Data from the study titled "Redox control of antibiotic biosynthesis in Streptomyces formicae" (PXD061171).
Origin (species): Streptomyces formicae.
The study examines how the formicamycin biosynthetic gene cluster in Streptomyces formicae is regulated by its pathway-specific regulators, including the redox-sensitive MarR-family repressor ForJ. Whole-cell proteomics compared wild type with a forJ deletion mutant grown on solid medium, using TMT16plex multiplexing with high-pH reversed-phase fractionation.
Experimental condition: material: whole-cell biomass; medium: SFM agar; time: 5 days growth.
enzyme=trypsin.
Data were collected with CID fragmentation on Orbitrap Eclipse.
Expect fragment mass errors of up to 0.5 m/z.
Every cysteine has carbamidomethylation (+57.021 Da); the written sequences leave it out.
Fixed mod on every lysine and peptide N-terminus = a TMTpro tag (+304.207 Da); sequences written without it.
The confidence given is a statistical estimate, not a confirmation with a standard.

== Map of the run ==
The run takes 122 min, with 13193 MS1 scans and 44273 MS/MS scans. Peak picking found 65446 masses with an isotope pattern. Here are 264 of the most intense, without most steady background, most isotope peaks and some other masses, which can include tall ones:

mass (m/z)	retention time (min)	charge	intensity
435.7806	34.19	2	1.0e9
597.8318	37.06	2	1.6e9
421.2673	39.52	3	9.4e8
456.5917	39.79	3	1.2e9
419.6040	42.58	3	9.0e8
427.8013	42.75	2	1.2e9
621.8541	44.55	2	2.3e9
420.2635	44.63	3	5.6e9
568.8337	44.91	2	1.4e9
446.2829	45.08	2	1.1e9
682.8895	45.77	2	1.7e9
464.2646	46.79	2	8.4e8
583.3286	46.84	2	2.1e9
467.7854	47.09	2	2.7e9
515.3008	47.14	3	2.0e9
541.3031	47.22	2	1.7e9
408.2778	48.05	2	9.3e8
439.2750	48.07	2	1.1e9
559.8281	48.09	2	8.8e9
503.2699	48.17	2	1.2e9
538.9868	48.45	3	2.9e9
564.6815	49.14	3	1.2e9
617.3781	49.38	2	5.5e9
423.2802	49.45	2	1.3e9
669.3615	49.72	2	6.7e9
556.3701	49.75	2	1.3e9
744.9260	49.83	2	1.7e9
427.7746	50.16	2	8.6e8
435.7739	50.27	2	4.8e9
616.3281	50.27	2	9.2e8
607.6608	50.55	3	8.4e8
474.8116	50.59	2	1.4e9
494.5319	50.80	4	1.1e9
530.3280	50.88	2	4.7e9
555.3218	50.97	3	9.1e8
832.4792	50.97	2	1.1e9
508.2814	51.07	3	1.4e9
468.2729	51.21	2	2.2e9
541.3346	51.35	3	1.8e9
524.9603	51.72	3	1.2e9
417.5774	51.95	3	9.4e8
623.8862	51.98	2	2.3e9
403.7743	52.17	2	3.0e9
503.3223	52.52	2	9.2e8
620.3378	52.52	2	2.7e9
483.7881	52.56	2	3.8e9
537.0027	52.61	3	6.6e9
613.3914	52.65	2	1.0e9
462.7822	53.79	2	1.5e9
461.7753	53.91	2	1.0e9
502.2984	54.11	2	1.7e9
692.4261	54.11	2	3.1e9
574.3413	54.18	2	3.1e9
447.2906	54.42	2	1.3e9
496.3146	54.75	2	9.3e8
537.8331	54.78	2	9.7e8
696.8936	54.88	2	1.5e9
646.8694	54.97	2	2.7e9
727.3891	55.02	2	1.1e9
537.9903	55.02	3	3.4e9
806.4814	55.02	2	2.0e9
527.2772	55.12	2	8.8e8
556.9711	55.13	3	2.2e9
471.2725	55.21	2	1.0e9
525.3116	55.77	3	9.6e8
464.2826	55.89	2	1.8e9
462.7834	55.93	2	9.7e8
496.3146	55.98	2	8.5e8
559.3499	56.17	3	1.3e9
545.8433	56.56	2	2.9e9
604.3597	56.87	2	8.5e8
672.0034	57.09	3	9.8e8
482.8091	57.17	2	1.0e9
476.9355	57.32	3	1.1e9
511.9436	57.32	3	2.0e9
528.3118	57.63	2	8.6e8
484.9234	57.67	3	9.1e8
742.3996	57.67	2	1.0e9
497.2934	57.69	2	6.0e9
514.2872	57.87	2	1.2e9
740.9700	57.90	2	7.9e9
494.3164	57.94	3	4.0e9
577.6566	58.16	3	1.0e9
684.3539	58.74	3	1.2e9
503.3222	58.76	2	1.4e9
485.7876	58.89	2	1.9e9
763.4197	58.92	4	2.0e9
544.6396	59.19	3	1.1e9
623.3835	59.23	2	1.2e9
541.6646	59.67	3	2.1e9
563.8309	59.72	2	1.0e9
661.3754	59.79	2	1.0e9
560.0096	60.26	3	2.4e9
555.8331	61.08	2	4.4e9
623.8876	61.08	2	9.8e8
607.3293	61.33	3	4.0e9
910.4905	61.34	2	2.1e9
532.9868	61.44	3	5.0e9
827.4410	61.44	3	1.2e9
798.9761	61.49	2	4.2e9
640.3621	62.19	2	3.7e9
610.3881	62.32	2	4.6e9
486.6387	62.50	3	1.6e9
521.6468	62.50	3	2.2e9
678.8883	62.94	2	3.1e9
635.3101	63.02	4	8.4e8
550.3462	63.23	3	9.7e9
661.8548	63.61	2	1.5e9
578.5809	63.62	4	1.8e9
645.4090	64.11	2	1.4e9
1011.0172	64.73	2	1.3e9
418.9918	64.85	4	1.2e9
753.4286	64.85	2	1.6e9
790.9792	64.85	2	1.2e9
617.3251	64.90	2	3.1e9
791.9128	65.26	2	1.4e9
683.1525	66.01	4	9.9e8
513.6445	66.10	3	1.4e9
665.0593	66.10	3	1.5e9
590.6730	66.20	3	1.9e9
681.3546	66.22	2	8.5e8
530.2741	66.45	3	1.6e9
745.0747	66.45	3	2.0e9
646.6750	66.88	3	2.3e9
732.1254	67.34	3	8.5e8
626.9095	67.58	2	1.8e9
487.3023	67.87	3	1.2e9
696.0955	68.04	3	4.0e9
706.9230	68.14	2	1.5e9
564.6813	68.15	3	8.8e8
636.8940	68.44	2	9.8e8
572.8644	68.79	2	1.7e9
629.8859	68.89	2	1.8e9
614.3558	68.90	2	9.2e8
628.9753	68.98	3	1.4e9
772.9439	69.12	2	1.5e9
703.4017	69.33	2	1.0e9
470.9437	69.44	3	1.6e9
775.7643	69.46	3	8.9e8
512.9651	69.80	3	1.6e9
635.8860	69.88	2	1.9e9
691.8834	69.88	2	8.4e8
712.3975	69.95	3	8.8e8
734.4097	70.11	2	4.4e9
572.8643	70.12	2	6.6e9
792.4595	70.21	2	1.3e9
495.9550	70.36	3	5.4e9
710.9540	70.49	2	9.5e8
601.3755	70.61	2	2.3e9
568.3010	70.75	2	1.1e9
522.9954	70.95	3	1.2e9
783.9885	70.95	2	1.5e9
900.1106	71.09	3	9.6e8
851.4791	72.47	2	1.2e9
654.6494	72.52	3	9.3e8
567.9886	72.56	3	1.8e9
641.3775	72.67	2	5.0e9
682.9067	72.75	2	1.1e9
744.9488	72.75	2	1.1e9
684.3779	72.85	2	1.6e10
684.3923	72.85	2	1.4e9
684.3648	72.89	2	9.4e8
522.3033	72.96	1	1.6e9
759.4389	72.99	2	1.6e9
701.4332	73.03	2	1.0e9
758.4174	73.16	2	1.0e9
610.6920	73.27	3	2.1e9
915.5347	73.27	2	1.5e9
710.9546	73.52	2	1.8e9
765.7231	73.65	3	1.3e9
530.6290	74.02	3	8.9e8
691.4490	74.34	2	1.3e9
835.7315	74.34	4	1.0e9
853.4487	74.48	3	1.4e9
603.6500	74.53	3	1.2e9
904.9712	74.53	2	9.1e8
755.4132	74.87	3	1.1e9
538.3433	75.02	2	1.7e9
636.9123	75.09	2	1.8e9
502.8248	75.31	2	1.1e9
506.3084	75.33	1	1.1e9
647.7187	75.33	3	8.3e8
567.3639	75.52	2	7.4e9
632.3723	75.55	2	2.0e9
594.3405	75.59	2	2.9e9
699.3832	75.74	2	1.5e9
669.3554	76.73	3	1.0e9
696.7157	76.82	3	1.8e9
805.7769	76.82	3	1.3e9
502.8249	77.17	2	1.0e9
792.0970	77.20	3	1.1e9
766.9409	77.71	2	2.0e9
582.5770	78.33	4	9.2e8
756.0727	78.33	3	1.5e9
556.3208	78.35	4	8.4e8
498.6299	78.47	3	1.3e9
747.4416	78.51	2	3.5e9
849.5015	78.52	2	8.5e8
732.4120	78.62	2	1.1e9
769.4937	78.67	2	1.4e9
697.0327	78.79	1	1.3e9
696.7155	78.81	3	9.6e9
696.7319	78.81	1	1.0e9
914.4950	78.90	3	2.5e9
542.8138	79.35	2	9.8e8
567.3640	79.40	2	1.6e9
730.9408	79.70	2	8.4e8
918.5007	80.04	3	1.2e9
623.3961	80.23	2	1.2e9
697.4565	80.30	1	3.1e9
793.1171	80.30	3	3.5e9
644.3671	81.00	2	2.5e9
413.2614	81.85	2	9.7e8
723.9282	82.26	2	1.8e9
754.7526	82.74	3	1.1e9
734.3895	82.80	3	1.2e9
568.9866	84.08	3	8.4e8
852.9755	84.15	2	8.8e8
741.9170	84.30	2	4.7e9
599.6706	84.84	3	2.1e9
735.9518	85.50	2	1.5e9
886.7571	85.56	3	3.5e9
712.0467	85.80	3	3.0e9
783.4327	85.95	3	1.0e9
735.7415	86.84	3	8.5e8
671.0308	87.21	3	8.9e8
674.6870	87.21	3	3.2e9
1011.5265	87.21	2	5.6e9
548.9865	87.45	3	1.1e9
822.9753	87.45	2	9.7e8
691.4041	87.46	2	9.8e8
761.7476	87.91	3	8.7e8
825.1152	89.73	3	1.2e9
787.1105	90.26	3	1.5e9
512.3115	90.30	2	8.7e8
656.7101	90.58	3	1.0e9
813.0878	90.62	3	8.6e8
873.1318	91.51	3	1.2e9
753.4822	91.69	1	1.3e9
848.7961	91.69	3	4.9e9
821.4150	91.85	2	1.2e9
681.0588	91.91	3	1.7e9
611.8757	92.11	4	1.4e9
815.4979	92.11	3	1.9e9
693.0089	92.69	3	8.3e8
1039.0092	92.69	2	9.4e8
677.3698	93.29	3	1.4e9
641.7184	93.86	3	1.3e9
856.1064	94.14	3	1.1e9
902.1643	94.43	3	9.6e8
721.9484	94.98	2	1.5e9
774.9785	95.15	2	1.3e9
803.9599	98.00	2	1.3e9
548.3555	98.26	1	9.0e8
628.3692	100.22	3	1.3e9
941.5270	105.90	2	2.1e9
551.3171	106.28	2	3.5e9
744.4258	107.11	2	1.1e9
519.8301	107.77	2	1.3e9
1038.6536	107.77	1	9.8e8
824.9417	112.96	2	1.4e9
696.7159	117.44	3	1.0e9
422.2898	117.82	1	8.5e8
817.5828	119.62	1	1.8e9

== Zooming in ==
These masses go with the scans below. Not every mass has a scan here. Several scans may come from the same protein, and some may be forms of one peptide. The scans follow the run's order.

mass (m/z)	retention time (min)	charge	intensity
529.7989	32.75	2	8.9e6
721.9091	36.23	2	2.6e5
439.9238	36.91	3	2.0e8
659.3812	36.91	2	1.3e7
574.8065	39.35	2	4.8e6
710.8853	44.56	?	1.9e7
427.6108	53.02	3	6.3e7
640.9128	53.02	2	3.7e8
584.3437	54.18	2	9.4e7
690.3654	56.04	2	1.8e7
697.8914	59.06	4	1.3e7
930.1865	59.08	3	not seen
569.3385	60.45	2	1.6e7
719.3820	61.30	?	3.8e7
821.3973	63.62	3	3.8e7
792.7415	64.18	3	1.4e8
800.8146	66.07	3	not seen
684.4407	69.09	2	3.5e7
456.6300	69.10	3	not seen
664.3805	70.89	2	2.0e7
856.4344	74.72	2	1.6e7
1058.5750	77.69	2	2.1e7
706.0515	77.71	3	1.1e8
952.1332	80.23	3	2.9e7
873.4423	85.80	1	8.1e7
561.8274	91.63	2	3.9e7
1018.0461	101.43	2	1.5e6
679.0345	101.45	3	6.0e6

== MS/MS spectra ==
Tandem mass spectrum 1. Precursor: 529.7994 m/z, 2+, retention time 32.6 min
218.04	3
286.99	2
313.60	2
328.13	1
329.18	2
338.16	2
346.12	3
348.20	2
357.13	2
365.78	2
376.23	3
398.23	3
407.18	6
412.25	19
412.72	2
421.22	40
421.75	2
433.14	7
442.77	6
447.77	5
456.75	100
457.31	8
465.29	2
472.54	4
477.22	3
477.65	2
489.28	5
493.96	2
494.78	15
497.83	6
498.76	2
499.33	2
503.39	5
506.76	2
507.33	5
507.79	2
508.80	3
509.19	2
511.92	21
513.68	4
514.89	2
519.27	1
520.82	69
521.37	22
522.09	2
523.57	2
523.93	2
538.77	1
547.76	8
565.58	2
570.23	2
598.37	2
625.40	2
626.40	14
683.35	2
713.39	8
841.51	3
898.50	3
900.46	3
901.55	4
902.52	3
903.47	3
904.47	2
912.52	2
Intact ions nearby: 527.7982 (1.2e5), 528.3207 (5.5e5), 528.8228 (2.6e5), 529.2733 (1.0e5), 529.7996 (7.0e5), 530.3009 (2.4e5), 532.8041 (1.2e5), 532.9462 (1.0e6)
Best match: ALHSQAQ
Chance of being right: 99%
Labelled peaks: 456.75 = b6^2 | 520.82 = precursor-18^2 | 421.22 = b5^2 | 412.25 = b5-18^2 | 626.40 = b3 | 713.39 = b4 | 433.14 = y4 | 489.28 = b2 | 841.51 = b5 | 376.23 = b1 | 218.04 = y2 | 346.12 = y3 | 683.35 = y6 | 570.23 = y5 | 598.37 = a3 | 912.52 = b6

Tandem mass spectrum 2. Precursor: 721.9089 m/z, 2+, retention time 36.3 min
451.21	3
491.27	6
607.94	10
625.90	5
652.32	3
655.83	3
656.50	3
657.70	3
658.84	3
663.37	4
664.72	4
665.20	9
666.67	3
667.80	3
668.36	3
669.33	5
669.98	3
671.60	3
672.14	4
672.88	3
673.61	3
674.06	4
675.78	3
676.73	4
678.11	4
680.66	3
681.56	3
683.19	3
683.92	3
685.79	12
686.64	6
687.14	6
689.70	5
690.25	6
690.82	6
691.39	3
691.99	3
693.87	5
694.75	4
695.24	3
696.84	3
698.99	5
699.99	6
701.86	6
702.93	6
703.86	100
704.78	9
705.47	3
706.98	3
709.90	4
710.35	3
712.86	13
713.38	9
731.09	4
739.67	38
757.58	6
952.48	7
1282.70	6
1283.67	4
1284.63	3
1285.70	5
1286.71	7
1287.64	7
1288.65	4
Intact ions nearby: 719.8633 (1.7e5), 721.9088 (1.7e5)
Best match: ADTAQNSK
Chance of being right: 30%
Competing matches: other (confidence 70%)
Labelled peaks: 712.86 = precursor-18^2 | 952.48 = y6 | 491.27 = b2 | 663.37 = b4 | 652.32 = y3 | 451.21 = y1

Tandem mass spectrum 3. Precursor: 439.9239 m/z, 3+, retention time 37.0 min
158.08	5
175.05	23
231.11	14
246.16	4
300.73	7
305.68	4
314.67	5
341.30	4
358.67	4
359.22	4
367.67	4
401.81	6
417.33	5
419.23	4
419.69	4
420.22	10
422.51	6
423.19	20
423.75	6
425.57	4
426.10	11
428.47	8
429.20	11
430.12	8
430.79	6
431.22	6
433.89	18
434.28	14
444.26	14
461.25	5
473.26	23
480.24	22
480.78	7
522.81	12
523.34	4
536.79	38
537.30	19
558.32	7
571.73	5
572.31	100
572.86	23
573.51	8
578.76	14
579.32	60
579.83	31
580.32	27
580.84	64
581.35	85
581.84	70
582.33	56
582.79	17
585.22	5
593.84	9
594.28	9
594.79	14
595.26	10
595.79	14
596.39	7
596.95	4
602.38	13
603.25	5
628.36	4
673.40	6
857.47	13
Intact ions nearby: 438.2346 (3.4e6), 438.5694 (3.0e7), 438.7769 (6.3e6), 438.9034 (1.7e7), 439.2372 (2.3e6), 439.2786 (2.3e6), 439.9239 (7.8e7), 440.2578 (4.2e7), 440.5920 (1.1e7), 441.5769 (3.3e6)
Best match: RPSAENLAR
Chance of being right: 99%
Labelled peaks: 572.31 = b8^2 | 536.79 = b7^2 | 175.05 = y1 | 473.26 = y4 | 480.24 = b6^2 | 423.19 = b5^2 | 433.89 = precursor-18^3 | 231.11 = b1^2 | 602.38 = y5 | 857.47 = y8 | 429.20 = y8^2 | 558.32 = b2 | 673.40 = y6 | 603.25 = y5 isotope | 461.25 = b1 | 158.08 = y1-17 | 341.30 = y3-18 | 628.36 = b3-17 | 359.22 = y3 | 246.16 = y2

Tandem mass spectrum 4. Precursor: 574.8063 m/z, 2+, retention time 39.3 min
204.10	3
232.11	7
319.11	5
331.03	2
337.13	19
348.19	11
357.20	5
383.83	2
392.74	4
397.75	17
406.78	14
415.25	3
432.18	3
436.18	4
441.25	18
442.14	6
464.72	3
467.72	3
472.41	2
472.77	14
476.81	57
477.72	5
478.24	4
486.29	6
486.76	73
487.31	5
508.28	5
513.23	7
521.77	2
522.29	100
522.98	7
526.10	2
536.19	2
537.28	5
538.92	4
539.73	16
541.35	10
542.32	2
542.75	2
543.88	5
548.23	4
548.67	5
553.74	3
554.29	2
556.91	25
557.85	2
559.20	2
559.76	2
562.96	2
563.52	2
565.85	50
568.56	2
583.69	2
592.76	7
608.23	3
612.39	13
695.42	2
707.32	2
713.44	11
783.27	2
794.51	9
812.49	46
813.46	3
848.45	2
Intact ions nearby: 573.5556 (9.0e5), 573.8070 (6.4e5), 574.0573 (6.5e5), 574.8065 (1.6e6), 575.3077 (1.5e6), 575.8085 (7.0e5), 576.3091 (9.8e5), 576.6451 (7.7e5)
Best match: HVATVCAS
Chance of being right: 99%
Labelled peaks: 522.29 = b7^2 | 486.76 = b6^2 | 565.85 = precursor-18^2 | 812.49 = b5 | 337.13 = y3 | 406.78 = b5^2 | 612.39 = b3 | 713.44 = b4 | 541.35 = b2 | 794.51 = b5-18 | 319.11 = y3-18 | 537.28 = y5 | 436.18 = y4 | 608.23 = y6 | 813.46 = b5 isotope | 707.32 = y7 | 695.42 = b4-18 | 542.32 = b2 isotope

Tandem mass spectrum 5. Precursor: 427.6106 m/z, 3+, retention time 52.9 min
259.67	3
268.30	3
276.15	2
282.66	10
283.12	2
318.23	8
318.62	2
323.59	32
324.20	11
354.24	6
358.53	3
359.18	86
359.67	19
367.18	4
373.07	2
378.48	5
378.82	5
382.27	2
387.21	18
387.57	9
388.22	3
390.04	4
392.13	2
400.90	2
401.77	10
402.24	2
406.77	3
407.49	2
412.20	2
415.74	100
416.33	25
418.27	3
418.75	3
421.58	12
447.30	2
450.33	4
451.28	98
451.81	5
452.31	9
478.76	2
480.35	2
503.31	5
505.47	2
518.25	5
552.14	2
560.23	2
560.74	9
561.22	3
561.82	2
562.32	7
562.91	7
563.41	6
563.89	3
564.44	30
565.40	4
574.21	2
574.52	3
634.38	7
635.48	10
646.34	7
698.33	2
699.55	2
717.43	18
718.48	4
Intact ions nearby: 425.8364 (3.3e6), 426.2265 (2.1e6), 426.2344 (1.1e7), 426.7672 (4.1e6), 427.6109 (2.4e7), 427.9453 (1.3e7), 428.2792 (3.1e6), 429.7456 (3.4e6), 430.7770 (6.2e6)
Best match: AAAQALK
Chance of being right: 98%
Labelled peaks: 415.74 = b6^2 | 451.28 = y1 | 359.18 = b5^2 | 323.59 = b4^2 | 564.44 = y2 | 717.43 = b5 | 421.58 = precursor-18^3 | 282.66 = y2^2 | 635.48 = y3 | 318.23 = y3^2 | 646.34 = b4 | 518.25 = b3 | 565.40 = y2 isotope | 718.48 = b5 isotope | 382.27 = y4^2 | 447.30 = b2

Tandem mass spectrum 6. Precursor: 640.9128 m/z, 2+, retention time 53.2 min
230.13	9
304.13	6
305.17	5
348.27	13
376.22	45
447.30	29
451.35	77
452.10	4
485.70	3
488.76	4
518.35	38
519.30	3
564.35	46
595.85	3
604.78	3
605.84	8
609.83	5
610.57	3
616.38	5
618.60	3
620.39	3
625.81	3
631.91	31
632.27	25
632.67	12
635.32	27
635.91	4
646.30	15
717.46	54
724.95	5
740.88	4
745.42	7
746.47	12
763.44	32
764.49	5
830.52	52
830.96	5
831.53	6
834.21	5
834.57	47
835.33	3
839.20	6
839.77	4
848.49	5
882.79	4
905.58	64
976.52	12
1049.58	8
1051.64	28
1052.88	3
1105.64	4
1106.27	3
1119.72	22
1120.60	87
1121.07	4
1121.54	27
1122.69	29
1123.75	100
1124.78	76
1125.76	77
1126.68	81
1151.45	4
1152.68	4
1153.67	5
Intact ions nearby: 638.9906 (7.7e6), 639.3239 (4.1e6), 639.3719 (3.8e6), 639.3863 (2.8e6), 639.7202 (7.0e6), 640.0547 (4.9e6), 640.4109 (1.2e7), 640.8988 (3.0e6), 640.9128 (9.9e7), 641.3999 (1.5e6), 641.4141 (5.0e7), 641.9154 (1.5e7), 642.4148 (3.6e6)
Same neutral mass as scan 5, in a different charge state and at about the same time. Shared peaks include scan 5's b2, b3, b4, b5, y1, y2 and y3.
Best match: AAAQALK
Chance of being right: 99%
Labelled peaks: 451.35 = y1 | 905.58 = y6 | 717.46 = b5 | 830.52 = b6 | 834.57 = y5 | 564.35 = y2 | 376.22 = b1 | 518.35 = b3 | 763.44 = y4 | 631.91 = precursor-18^2 | 447.30 = b2 | 635.32 = y3 | 646.30 = b4 | 348.27 = a1 | 746.47 = y4-17 | 764.49 = y4 isotope | 519.30 = b3 isotope

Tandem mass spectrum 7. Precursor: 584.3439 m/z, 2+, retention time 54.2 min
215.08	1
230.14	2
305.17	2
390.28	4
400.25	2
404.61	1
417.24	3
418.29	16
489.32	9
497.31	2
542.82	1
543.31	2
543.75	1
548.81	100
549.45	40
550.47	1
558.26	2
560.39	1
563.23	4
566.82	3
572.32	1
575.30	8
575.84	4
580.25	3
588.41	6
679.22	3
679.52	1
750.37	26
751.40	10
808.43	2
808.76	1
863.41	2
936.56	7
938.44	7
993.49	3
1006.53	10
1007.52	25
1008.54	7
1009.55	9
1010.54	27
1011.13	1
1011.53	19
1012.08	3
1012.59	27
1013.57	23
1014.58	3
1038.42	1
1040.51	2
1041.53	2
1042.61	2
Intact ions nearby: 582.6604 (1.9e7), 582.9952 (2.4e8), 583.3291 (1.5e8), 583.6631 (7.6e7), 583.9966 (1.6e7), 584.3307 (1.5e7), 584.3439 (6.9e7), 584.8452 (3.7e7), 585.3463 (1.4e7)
Best match: IAVYGQGR
Chance of being right: 99%
Labelled peaks: 750.37 = y7 | 418.29 = b1 | 489.32 = b2 | 575.30 = precursor-18^2 | 936.56 = b6 | 588.41 = b3 | 390.28 = a1 | 563.23 = y5-17 | 993.49 = b7 | 417.24 = y4 | 580.25 = y5 | 679.22 = y6 | 808.43 = b5

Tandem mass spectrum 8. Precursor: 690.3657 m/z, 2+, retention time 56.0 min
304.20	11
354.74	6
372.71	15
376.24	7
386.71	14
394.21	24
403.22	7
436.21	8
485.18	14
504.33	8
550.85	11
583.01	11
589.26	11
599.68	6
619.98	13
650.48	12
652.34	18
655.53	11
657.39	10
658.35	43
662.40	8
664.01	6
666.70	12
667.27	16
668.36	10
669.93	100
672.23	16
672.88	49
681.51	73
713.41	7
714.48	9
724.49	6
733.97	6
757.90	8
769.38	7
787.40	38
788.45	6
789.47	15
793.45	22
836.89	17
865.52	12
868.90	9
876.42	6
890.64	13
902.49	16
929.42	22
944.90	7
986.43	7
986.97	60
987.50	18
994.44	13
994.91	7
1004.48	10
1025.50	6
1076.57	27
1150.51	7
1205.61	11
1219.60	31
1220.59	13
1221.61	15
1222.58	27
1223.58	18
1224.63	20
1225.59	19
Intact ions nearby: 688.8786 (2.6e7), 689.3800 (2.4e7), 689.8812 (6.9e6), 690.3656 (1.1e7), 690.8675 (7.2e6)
Best match: AQWVTGEER
Chance of being right: 99%
Labelled peaks: 681.51 = precursor-18^2 | 1076.57 = b7 | 929.42 = b6-18 | 987.50 = y8-17 | 672.23 = b3-18 or y6-18 | 789.47 = b4 | 890.64 = b5 | 304.20 = y2 | 1205.61 = b8 | 1004.48 = y8 | 504.33 = b2 | 662.40 = a3 | 376.24 = b1 | 986.43 = y8-18 | 876.42 = y7

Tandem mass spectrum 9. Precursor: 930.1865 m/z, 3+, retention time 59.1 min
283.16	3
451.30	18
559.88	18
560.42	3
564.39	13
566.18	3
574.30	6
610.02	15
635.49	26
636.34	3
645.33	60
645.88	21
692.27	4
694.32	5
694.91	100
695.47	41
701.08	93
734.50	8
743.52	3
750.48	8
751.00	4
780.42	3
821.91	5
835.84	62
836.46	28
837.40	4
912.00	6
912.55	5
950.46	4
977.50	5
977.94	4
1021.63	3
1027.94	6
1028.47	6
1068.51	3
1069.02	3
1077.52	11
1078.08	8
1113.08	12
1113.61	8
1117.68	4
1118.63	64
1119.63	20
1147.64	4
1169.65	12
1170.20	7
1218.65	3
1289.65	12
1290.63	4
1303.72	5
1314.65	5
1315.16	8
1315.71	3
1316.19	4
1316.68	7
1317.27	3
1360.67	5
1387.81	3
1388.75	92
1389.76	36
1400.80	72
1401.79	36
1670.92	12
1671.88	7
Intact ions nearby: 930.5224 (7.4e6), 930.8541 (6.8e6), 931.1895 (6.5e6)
Best match: QRETAGAEAAVPGQPGETVAIK
Chance of being right: 99%
Labelled peaks: 694.91 = b11^2 | 701.08 = y11^2 | 1388.75 = b11 | 1400.80 = y11 | 1118.63 = y8 | 835.84 = b14^2 | 645.33 = b10^2 | 1389.76 = b11 isotope | 1401.79 = y11 isotope | 635.49 = y3 | 451.30 = y1 | 559.88 = y8^2 | 610.02 = b9^2 | 564.39 = y2 | 1169.65 = b21^2 or y21-18^2 | 1289.65 = b10 | 1670.92 = b14 | 1113.08 = b20^2 | 1077.52 = b19^2 | 750.48 = y12^2 | 734.50 = y4 | 1671.88 = b14 isotope | 574.30 = b8^2 | 1027.94 = b18^2 | 912.55 = y16-18^2 | 977.50 = b17^2 | 1303.72 = y10 | 1290.63 = b10 isotope | 1147.64 = b8 | 1218.65 = b9 | 743.52 = b12^2 | 1021.63 = y7 | 636.34 = y3 isotope | 1068.51 = b19-18^2

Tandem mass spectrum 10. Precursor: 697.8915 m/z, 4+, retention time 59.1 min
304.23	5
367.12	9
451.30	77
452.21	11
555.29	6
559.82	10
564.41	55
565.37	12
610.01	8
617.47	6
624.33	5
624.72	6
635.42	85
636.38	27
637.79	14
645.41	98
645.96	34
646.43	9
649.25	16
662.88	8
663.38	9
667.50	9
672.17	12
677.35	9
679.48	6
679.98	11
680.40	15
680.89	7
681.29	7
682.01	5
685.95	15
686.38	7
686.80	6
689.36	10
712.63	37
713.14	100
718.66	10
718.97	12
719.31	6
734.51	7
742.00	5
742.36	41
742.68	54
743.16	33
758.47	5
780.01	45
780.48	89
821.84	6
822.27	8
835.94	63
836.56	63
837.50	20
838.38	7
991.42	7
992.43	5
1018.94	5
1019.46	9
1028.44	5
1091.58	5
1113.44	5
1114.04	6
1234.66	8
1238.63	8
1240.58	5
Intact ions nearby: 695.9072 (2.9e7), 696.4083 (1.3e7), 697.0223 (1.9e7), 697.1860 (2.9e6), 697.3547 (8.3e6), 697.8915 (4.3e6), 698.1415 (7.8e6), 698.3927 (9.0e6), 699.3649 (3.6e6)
The same neutral mass as scan 9, at another charge and at about the same time. The peaks in common include scan 9's b9^2, b10^2, b14^2, y1, y2, y3, y4 and y8^2.
Best match: QRETAGAEAAVPGQPGETVAIK
Chance of being right: 99%
Labelled peaks: 645.41 = b10^2 | 635.42 = y3 | 451.30 = y1 | 835.94 = b14^2 | 564.41 = y2 | 636.38 = y3 isotope | 685.95 = b11-18^2 | 565.37 = y2 isotope | 452.21 = y1 isotope | 559.82 = y8^2 | 1019.46 = b18-17^2 or b18-18^2 | 610.01 = b9^2 | 734.51 = y4 | 617.47 = y3-18 | 1091.58 = y20-18^2

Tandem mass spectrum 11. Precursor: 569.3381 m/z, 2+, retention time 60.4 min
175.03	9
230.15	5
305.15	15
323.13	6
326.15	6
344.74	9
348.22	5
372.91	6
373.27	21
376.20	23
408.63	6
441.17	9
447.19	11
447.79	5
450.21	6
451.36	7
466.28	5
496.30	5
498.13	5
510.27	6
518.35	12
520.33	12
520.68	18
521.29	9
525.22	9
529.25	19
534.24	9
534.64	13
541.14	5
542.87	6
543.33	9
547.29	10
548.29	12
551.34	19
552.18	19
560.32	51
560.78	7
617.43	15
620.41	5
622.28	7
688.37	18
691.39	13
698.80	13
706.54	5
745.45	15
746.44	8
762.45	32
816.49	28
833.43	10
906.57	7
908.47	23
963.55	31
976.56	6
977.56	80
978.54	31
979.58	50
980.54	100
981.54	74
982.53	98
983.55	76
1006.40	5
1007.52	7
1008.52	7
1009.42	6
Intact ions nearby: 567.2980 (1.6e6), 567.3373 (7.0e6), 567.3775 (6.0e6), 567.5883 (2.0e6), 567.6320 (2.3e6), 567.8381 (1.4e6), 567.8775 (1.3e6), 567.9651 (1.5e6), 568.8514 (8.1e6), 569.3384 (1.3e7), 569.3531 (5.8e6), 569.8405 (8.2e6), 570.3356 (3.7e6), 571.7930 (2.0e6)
Best match: AAAVAGAFR
Chance of being right: 99%
Labelled peaks: 560.32 = precursor-18^2 | 762.45 = y8 | 963.55 = b8 | 816.49 = b7 | 376.20 = b1 or y3-17 | 688.37 = b5 | 617.43 = b4 | 745.45 = b6 | 305.15 = y2-17 | 691.39 = y7 | 518.35 = b3 | 447.19 = b2 | 521.29 = y5 | 175.03 = y1 | 746.44 = b6 isotope | 450.21 = y4 | 348.22 = a1 | 620.41 = y6

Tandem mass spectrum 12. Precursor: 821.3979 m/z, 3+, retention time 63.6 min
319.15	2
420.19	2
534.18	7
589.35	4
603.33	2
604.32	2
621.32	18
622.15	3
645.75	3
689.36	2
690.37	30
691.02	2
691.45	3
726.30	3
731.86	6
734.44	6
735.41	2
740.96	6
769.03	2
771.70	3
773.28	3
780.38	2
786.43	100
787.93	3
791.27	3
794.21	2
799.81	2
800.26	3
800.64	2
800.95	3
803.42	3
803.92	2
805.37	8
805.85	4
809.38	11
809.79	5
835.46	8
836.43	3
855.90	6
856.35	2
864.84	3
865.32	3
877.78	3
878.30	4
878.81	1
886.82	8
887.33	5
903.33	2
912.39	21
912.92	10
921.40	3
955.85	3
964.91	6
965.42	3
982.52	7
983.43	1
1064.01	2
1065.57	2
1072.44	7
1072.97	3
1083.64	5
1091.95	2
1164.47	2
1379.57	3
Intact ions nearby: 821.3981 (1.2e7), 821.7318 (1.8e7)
Best match: GGGLTPDDM[Oxidation]SGATFTISNTGSR
Chance of being right: 98%
Labelled peaks: 690.37 = b12^2 or b5 | 912.39 = b16-18^2 | 621.32 = y6 | 886.82 = y17^2 | 805.37 = b14-18^2 | 835.46 = y8 | 534.18 = y5 | 982.52 = y9 | 1072.44 = b19^2 | 855.90 = b15-18^2 | 964.91 = b17^2 | 740.96 = b13^2 | 734.44 = y7 | 731.86 = b13-18^2 | 1083.64 = y10 | 589.35 = b4 | 622.15 = y6 isotope | 864.84 = b15^2 | 836.43 = y8 isotope | 1379.57 = b12 | 921.40 = b16^2 | 603.33 = y6-18 | 420.19 = y4 | 319.15 = y3 | 735.41 = y7 isotope | 983.43 = y9 isotope

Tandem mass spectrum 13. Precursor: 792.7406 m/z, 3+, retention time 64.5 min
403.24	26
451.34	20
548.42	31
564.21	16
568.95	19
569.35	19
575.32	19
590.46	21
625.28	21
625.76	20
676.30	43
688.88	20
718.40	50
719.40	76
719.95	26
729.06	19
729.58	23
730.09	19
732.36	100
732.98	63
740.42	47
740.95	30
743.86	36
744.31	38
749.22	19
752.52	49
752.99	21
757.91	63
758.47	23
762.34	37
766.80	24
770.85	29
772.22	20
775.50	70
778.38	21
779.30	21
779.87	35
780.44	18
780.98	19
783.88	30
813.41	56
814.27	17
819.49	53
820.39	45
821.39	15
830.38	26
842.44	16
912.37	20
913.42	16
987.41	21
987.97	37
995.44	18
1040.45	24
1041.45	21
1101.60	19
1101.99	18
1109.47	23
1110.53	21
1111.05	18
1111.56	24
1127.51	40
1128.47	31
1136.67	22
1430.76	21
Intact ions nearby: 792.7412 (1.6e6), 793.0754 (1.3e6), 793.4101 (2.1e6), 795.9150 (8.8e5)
Best match: IANDTPYGLSGAVHTGDVER
Chance of being right: 99%
Labelled peaks: 732.98 = b12^2 | 813.41 = y7 | 819.49 = b5 | 718.40 = b4 | 676.30 = y6 | 1127.51 = y11 | 987.97 = b17^2 | 779.87 = y15^2 | 1128.47 = y11 isotope | 403.24 = y3 | 830.38 = y16^2 | 1040.45 = y10 | 1136.67 = b8 | 912.37 = y8 | 1101.60 = b19^2 | 575.32 = y5 | 814.27 = y7 isotope | 564.21 = y11^2

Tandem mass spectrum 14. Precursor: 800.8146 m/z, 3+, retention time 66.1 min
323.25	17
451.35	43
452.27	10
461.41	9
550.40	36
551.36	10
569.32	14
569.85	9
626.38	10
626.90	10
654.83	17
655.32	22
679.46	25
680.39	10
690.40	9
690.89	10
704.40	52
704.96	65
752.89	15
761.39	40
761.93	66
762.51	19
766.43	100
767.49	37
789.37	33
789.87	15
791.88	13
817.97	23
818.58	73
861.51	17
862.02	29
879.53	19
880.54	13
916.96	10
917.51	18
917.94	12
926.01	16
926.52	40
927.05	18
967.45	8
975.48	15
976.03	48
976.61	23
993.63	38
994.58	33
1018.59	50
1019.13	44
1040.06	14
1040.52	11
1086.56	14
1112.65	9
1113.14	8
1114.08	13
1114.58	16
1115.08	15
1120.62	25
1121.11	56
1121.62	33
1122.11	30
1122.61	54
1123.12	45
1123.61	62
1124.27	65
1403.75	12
Best match: KLASENGVNLSEVK
Chance of being right: 99%
Labelled peaks: 766.43 = y4 | 761.93 = b9^2 | 704.40 = b8^2 | 976.03 = b13^2 | 451.35 = y1 | 926.52 = b12^2 | 993.63 = y6 | 767.49 = y4 isotope | 550.40 = y2 | 679.46 = y3 | 1120.62 = b5-17 | 817.97 = b10^2 | 976.61 = y6-17 | 655.32 = b7^2 | 879.53 = y5 | 917.51 = b12-17^2 or b12-18^2 | 861.51 = b11^2 or y5-18 | 569.32 = b5^2 | 880.54 = y5 isotope | 452.27 = y1 isotope | 680.39 = y3 isotope | 551.36 = y2 isotope | 626.38 = b6^2 | 461.41 = b3^2

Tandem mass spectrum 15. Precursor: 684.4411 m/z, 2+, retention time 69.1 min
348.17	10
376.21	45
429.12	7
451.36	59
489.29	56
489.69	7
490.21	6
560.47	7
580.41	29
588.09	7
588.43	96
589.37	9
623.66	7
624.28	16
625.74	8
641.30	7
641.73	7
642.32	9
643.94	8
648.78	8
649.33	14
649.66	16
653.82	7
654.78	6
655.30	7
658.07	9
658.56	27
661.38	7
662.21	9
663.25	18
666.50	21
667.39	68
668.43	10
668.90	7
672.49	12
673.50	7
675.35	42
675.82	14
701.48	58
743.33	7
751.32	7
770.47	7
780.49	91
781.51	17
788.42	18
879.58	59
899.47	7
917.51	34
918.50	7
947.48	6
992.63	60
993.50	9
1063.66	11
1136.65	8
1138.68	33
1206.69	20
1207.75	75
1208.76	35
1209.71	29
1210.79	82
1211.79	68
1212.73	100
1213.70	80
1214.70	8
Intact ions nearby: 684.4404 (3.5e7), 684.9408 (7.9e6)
Best match: ALVLSEK
Chance of being right: 99%
Labelled peaks: 588.43 = b3 | 780.49 = y4 | 667.39 = y3 | 992.63 = y6 | 451.36 = y1 | 879.58 = y5 | 701.48 = b4 | 489.29 = b2 | 376.21 = b1 | 675.35 = precursor-18^2 | 917.51 = b6 | 580.41 = y2 | 788.42 = b5 | 781.51 = y4 isotope | 649.33 = y3-18 | 348.17 = a1 | 668.43 = y3 isotope | 589.37 = b3 isotope | 993.50 = y6 isotope | 560.47 = a3 | 899.47 = b6-18 | 770.47 = b5-18 | 918.50 = b6 isotope

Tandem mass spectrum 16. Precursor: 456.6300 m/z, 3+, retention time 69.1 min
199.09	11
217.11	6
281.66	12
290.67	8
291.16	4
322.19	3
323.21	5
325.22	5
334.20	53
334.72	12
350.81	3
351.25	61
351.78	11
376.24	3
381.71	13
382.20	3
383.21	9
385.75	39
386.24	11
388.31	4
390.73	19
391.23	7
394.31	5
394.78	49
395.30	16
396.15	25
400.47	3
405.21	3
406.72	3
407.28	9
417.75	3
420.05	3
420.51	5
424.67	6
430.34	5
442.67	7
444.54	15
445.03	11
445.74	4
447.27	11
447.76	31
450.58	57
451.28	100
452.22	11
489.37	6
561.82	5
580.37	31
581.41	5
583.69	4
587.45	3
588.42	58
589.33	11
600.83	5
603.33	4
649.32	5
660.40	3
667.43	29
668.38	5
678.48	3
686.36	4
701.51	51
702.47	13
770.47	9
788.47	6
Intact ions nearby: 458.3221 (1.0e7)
The same neutral mass as scan 15, at another charge and at about the same time. Shared peaks include that scan's b1, b2, b3, b4, b5, y1, y2 and y3.
Best match: ALVLSEK
Chance of being right: 99%
Labelled peaks: 451.28 = y1 | 351.25 = b4^2 | 588.42 = b3 | 334.20 = y3^2 | 701.51 = b4 | 394.78 = b5^2 | 385.75 = b5-18^2 | 580.37 = y2 | 667.43 = y3 | 390.73 = y4^2 | 702.47 = b4 isotope | 381.71 = y4-18^2 | 452.22 = y1 isotope | 589.33 = b3 isotope | 290.67 = y2^2 | 489.37 = b2 | 788.47 = b5 | 581.41 = y2 isotope | 668.38 = y3 isotope | 376.24 = b1

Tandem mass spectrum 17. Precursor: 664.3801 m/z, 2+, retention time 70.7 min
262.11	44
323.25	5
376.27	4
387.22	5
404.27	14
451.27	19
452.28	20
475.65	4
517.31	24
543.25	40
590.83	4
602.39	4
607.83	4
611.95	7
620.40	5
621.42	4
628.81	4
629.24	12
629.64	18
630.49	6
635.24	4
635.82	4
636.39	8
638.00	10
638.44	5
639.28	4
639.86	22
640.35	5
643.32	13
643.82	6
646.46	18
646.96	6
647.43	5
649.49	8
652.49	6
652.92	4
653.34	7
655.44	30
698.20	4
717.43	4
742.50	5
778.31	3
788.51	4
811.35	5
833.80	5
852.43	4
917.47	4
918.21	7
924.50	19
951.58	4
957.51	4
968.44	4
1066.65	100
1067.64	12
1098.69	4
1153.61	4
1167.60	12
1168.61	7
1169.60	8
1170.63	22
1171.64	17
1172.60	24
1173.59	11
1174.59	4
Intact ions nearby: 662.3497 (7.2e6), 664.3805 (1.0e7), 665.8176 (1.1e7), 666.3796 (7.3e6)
Best match: VLLSAYDSR
Chance of being right: 99%
Labelled peaks: 1066.65 = b7 | 262.11 = y2 | 655.44 = precursor-18^2 | 517.31 = b2 | 924.50 = y8 | 404.27 = b1 | 1067.64 = b7 isotope | 630.49 = b3 | 811.35 = y7 | 951.58 = b6 | 602.39 = a3 | 717.43 = b4 | 788.51 = b5 | 1153.61 = b8 | 376.27 = a1

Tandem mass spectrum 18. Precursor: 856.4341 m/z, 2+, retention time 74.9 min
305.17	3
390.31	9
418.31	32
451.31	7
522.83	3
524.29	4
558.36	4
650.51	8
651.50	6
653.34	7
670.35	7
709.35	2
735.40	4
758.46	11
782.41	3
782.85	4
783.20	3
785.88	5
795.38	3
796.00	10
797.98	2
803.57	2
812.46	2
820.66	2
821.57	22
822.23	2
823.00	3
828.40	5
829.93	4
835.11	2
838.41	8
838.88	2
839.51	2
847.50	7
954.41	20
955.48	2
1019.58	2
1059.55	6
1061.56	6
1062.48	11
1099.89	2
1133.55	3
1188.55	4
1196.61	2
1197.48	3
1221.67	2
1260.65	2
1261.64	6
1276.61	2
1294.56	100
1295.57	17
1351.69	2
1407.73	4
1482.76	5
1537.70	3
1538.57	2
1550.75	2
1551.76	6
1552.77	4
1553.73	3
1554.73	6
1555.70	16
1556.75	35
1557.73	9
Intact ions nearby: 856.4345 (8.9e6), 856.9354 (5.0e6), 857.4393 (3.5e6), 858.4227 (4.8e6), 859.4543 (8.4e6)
Best match: LPGADTAEEYWR
Chance of being right: 99%
Labelled peaks: 1294.56 = y11 | 418.31 = b1 | 954.41 = y7 | 1295.57 = y11 isotope | 758.46 = b5 | 390.31 = a1 | 847.50 = precursor-18^2 | 653.34 = y4 | 1059.55 = b8 | 1188.55 = b9 | 524.29 = y3 | 782.41 = y5 | 1537.70 = b11 | 1197.48 = y10 | 1351.69 = b10 | 1538.57 = b11 isotope | 955.48 = y7 isotope | 1276.61 = y11-18

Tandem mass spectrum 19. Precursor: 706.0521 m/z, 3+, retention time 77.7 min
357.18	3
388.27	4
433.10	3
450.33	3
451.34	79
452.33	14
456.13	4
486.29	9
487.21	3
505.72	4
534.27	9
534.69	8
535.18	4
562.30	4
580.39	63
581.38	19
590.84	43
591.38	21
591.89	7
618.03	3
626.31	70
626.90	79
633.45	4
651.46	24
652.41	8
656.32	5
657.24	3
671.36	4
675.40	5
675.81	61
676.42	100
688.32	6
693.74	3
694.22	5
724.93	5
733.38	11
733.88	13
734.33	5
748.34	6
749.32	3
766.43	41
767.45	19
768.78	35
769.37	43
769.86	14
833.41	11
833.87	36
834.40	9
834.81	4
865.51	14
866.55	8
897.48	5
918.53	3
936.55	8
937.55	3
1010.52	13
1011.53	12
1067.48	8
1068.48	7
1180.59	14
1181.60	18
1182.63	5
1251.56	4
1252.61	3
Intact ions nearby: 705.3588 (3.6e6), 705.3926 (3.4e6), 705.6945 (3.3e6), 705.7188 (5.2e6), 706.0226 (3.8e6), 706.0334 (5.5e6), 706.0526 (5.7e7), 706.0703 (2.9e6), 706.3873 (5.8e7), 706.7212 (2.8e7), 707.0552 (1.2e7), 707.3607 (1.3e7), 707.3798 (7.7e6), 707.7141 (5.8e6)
Best match: FDSENIGIAVDAEK
Chance of being right: 99%
Labelled peaks: 451.34 = y1 | 626.31 = b9^2 or a3 | 580.39 = y2 | 675.81 = b10^2 | 590.84 = b8^2 | 769.37 = b12^2 | 766.43 = y4 | 833.87 = b13^2 | 651.46 = y3 | 767.45 = y4 isotope | 581.38 = y2 isotope | 865.51 = y5 | 1180.59 = b8 | 1010.52 = b6 | 733.88 = b11^2 | 534.27 = b7^2 | 936.55 = y6 | 652.41 = y3 isotope | 866.55 = y5 isotope | 1067.48 = b7 | 748.34 = y4-18 | 897.48 = b5 | 633.45 = y3-18 | 1251.56 = b9 | 562.30 = y2-18 | 937.55 = y6 isotope | 918.53 = y6-18 | 1252.61 = b9 isotope | 749.32 = y4-18 isotope

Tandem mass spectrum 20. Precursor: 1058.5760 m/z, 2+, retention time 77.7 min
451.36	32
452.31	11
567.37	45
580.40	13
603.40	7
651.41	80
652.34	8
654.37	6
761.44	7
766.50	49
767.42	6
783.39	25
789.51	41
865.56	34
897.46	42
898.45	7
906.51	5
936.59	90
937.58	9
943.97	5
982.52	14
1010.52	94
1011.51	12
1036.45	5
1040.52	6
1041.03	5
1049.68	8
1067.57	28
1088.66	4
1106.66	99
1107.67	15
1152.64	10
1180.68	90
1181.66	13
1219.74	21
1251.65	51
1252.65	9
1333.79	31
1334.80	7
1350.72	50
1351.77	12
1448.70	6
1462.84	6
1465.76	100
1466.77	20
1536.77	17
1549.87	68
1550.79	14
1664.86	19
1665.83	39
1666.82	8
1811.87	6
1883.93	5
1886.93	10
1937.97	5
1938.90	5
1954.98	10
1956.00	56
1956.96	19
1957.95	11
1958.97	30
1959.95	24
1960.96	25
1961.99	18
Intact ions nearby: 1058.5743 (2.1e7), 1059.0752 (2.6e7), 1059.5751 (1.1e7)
The same neutral mass as scan 19, in a different charge state and at about the same time. The peaks in common include that scan's b8, b9, y1, y2, y3, y4, y5 and y6.
Best match: FDSENIGIAVDAEK
Chance of being right: 99%
Labelled peaks: 1465.76 = b11 | 1106.66 = y8 | 1010.52 = b6 | 1180.68 = b8 | 936.59 = y6 | 651.41 = y3 | 1549.87 = y12 | 1251.65 = b9 | 1350.72 = b10 | 766.50 = y4 | 567.37 = b2 | 897.46 = b5 | 1665.83 = b13 | 865.56 = y5 | 451.36 = y1 | 1333.79 = y10 | 1067.57 = b7 | 783.39 = b4 | 1219.74 = y9 | 1466.77 = b11 isotope | 1664.86 = y13 | 1536.77 = b12 | 1107.67 = y8 isotope | 1550.79 = y12 isotope | 982.52 = a6 | 580.40 = y2 | 1181.66 = b8 isotope | 1011.51 = b6 isotope | 1351.77 = b10 isotope | 452.31 = b1 | 1152.64 = a8 | 1252.65 = b9 isotope | 937.58 = y6 isotope | 1049.68 = y7 | 1666.82 = b13 isotope | 652.34 = y3 isotope | 898.45 = b5 isotope | 1334.80 = y10 isotope | 1448.70 = b11-17 | 1462.84 = y11 | 654.37 = b3 | 767.42 = y4 isotope | 1088.66 = y8-18

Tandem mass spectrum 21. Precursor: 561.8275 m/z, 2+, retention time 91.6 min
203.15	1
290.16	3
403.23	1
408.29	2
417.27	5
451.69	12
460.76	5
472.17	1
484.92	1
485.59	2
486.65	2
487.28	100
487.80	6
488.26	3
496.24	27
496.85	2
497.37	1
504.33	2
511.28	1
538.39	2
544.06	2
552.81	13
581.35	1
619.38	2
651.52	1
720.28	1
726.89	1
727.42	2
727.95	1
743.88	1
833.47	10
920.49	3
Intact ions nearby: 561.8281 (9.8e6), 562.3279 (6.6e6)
Best match: AGWTISAL
Chance of being right: 85%
Competing matches: other (confidence 15%)
Labelled peaks: 552.81 = precursor-18^2 | 833.47 = b5 | 290.16 = y3 | 920.49 = b6 | 619.38 = b3 | 504.33 = y5 | 203.15 = y2

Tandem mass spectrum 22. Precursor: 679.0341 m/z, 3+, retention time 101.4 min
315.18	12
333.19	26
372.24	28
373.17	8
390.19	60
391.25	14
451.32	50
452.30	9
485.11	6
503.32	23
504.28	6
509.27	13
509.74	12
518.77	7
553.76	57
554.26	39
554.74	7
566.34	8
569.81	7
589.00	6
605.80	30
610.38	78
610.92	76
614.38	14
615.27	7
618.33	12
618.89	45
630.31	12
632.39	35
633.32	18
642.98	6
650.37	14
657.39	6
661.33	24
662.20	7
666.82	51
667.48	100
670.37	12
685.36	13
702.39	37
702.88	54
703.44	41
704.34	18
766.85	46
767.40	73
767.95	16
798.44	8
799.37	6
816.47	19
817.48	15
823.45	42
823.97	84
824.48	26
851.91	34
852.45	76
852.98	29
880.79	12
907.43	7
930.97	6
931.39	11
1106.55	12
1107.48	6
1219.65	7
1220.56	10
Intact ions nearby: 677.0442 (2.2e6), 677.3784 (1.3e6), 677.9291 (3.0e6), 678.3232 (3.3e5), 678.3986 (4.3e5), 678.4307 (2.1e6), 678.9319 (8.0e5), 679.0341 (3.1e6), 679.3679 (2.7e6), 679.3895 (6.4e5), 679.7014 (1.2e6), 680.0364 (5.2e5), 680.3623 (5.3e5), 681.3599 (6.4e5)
Best match: EEEITEAIIAELGGTR
Chance of being right: 90%
Labelled peaks: 610.38 = b8^2 | 852.45 = b13^2 | 767.40 = b11^2 | 390.19 = y4 | 702.88 = b10^2 | 666.82 = b9^2 | 823.45 = b12^2 | 703.44 = y7 | 632.39 = y6 | 372.24 = y4-18 | 333.19 = y3 | 503.32 = y5 | 816.47 = y8 | 633.32 = y6 isotope | 704.34 = y7 isotope | 614.38 = y6-18 | 391.25 = y4 isotope | 685.36 = y7-18 | 880.79 = b14^2 | 1106.55 = b7 | 315.18 = y3-18 | 931.39 = b15^2 | 373.17 = y4-18 isotope | 1219.65 = b8 | 1107.48 = b7 isotope | 504.28 = y5 isotope

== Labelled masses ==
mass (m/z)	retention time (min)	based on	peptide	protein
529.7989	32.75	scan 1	ALHSQAQ	Dihydrolipoamide acetyltransferase component of pyruvate dehydrogenase complex (A0A291Q6W9)
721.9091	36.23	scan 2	ADTAQNSK (only a guess)	Putative two-component system response regulator (A0A291Q5G2), if the peptide is right
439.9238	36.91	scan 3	RPSAENLAR	non-specific serine/threonine protein kinase (A0ABY3WXB3)
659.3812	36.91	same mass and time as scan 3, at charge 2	RPSAENLAR	non-specific serine/threonine protein kinase (A0ABY3WXB3)
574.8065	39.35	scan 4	HVATVCAS	Aldehyde dehydrogenase (A0A291QDC7)
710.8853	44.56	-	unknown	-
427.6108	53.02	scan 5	AAAQALK	Dihydrolipoamide acetyltransferase component of pyruvate dehydrogenase complex (A0A291Q6W9)
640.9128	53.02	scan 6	AAAQALK	Dihydrolipoamide acetyltransferase component of pyruvate dehydrogenase complex (A0A291Q6W9)
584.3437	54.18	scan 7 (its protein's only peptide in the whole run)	IAVYGQGR	ATP-binding cassette domain-containing protein (A0ABY3WDA9) (rests on one peptide)
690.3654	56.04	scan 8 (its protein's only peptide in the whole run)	AQWVTGEER	Signal peptidase I (A0A291QNC7) (rests on one peptide)
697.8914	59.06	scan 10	QRETAGAEAAVPGQPGETVAIK	non-specific serine/threonine protein kinase (A0ABY3WXB3)
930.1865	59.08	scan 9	QRETAGAEAAVPGQPGETVAIK	non-specific serine/threonine protein kinase (A0ABY3WXB3)
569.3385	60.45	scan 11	AAAVAGAFR	Putative glycosyltransferase (A0A291QN45)
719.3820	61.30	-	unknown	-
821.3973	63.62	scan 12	GGGLTPDDM[Oxidation]SGATFTISNTGSR	Dihydrolipoamide acetyltransferase component of pyruvate dehydrogenase complex (A0A291Q6W9)
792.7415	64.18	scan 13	IANDTPYGLSGAVHTGDVER	Aldehyde dehydrogenase (A0A291QDC7)
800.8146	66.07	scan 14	KLASENGVNLSEVK	Dihydrolipoamide acetyltransferase component of pyruvate dehydrogenase complex (A0A291Q6W9)
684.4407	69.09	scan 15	ALVLSEK	Putative two-component system response regulator (A0A291Q5G2)
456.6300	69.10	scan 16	ALVLSEK	Putative two-component system response regulator (A0A291Q5G2)
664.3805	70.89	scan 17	VLLSAYDSR	Putative glycosyltransferase (A0A291QN45)
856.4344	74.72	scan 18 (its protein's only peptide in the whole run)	LPGADTAEEYWR	Malonyl CoA-acyl carrier protein transacylase (A0A291Q757) (rests on one peptide)
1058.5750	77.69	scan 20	FDSENIGIAVDAEK	Dihydrolipoamide acetyltransferase component of pyruvate dehydrogenase complex (A0A291Q6W9)
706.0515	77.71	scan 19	FDSENIGIAVDAEK	Dihydrolipoamide acetyltransferase component of pyruvate dehydrogenase complex (A0A291Q6W9)
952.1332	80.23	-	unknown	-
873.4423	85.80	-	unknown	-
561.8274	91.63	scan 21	AGWTISAL	ndk
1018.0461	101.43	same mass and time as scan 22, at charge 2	EEEITEAIIAELGGTR	Aldehyde dehydrogenase (A0A291QDC7)
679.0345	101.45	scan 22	EEEITEAIIAELGGTR	Aldehyde dehydrogenase (A0A291QDC7)

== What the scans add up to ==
- Scans 1, 5, 6, 12, 14, 19 and 20: 5 peptides of Dihydrolipoamide acetyltransferase component of pyruvate dehydrogenase complex (KY5_2166, A0A291Q6W9). These scans cover residues 293-306, 372-378, 418-424, 443-456 and 487-508 of its 590 residues.
- Scans 3, 9 and 10: 2 peptides of non-specific serine/threonine protein kinase (J4032_31850, A0ABY3WXB3). These scans cover residues 27-48 and 263-271 of its 567 residues.
- Scans 4, 13 and 22: 3 peptides of Aldehyde dehydrogenase (KY5_4437, A0A291QDC7). These scans cover residues 84-99, 238-245 and 401-420 of its 485 residues.
- Scans 11 and 17: 2 peptides of Putative glycosyltransferase (KY5_7970, A0A291QN45). These scans cover residues 3-11 and 381-389 of its 402 residues.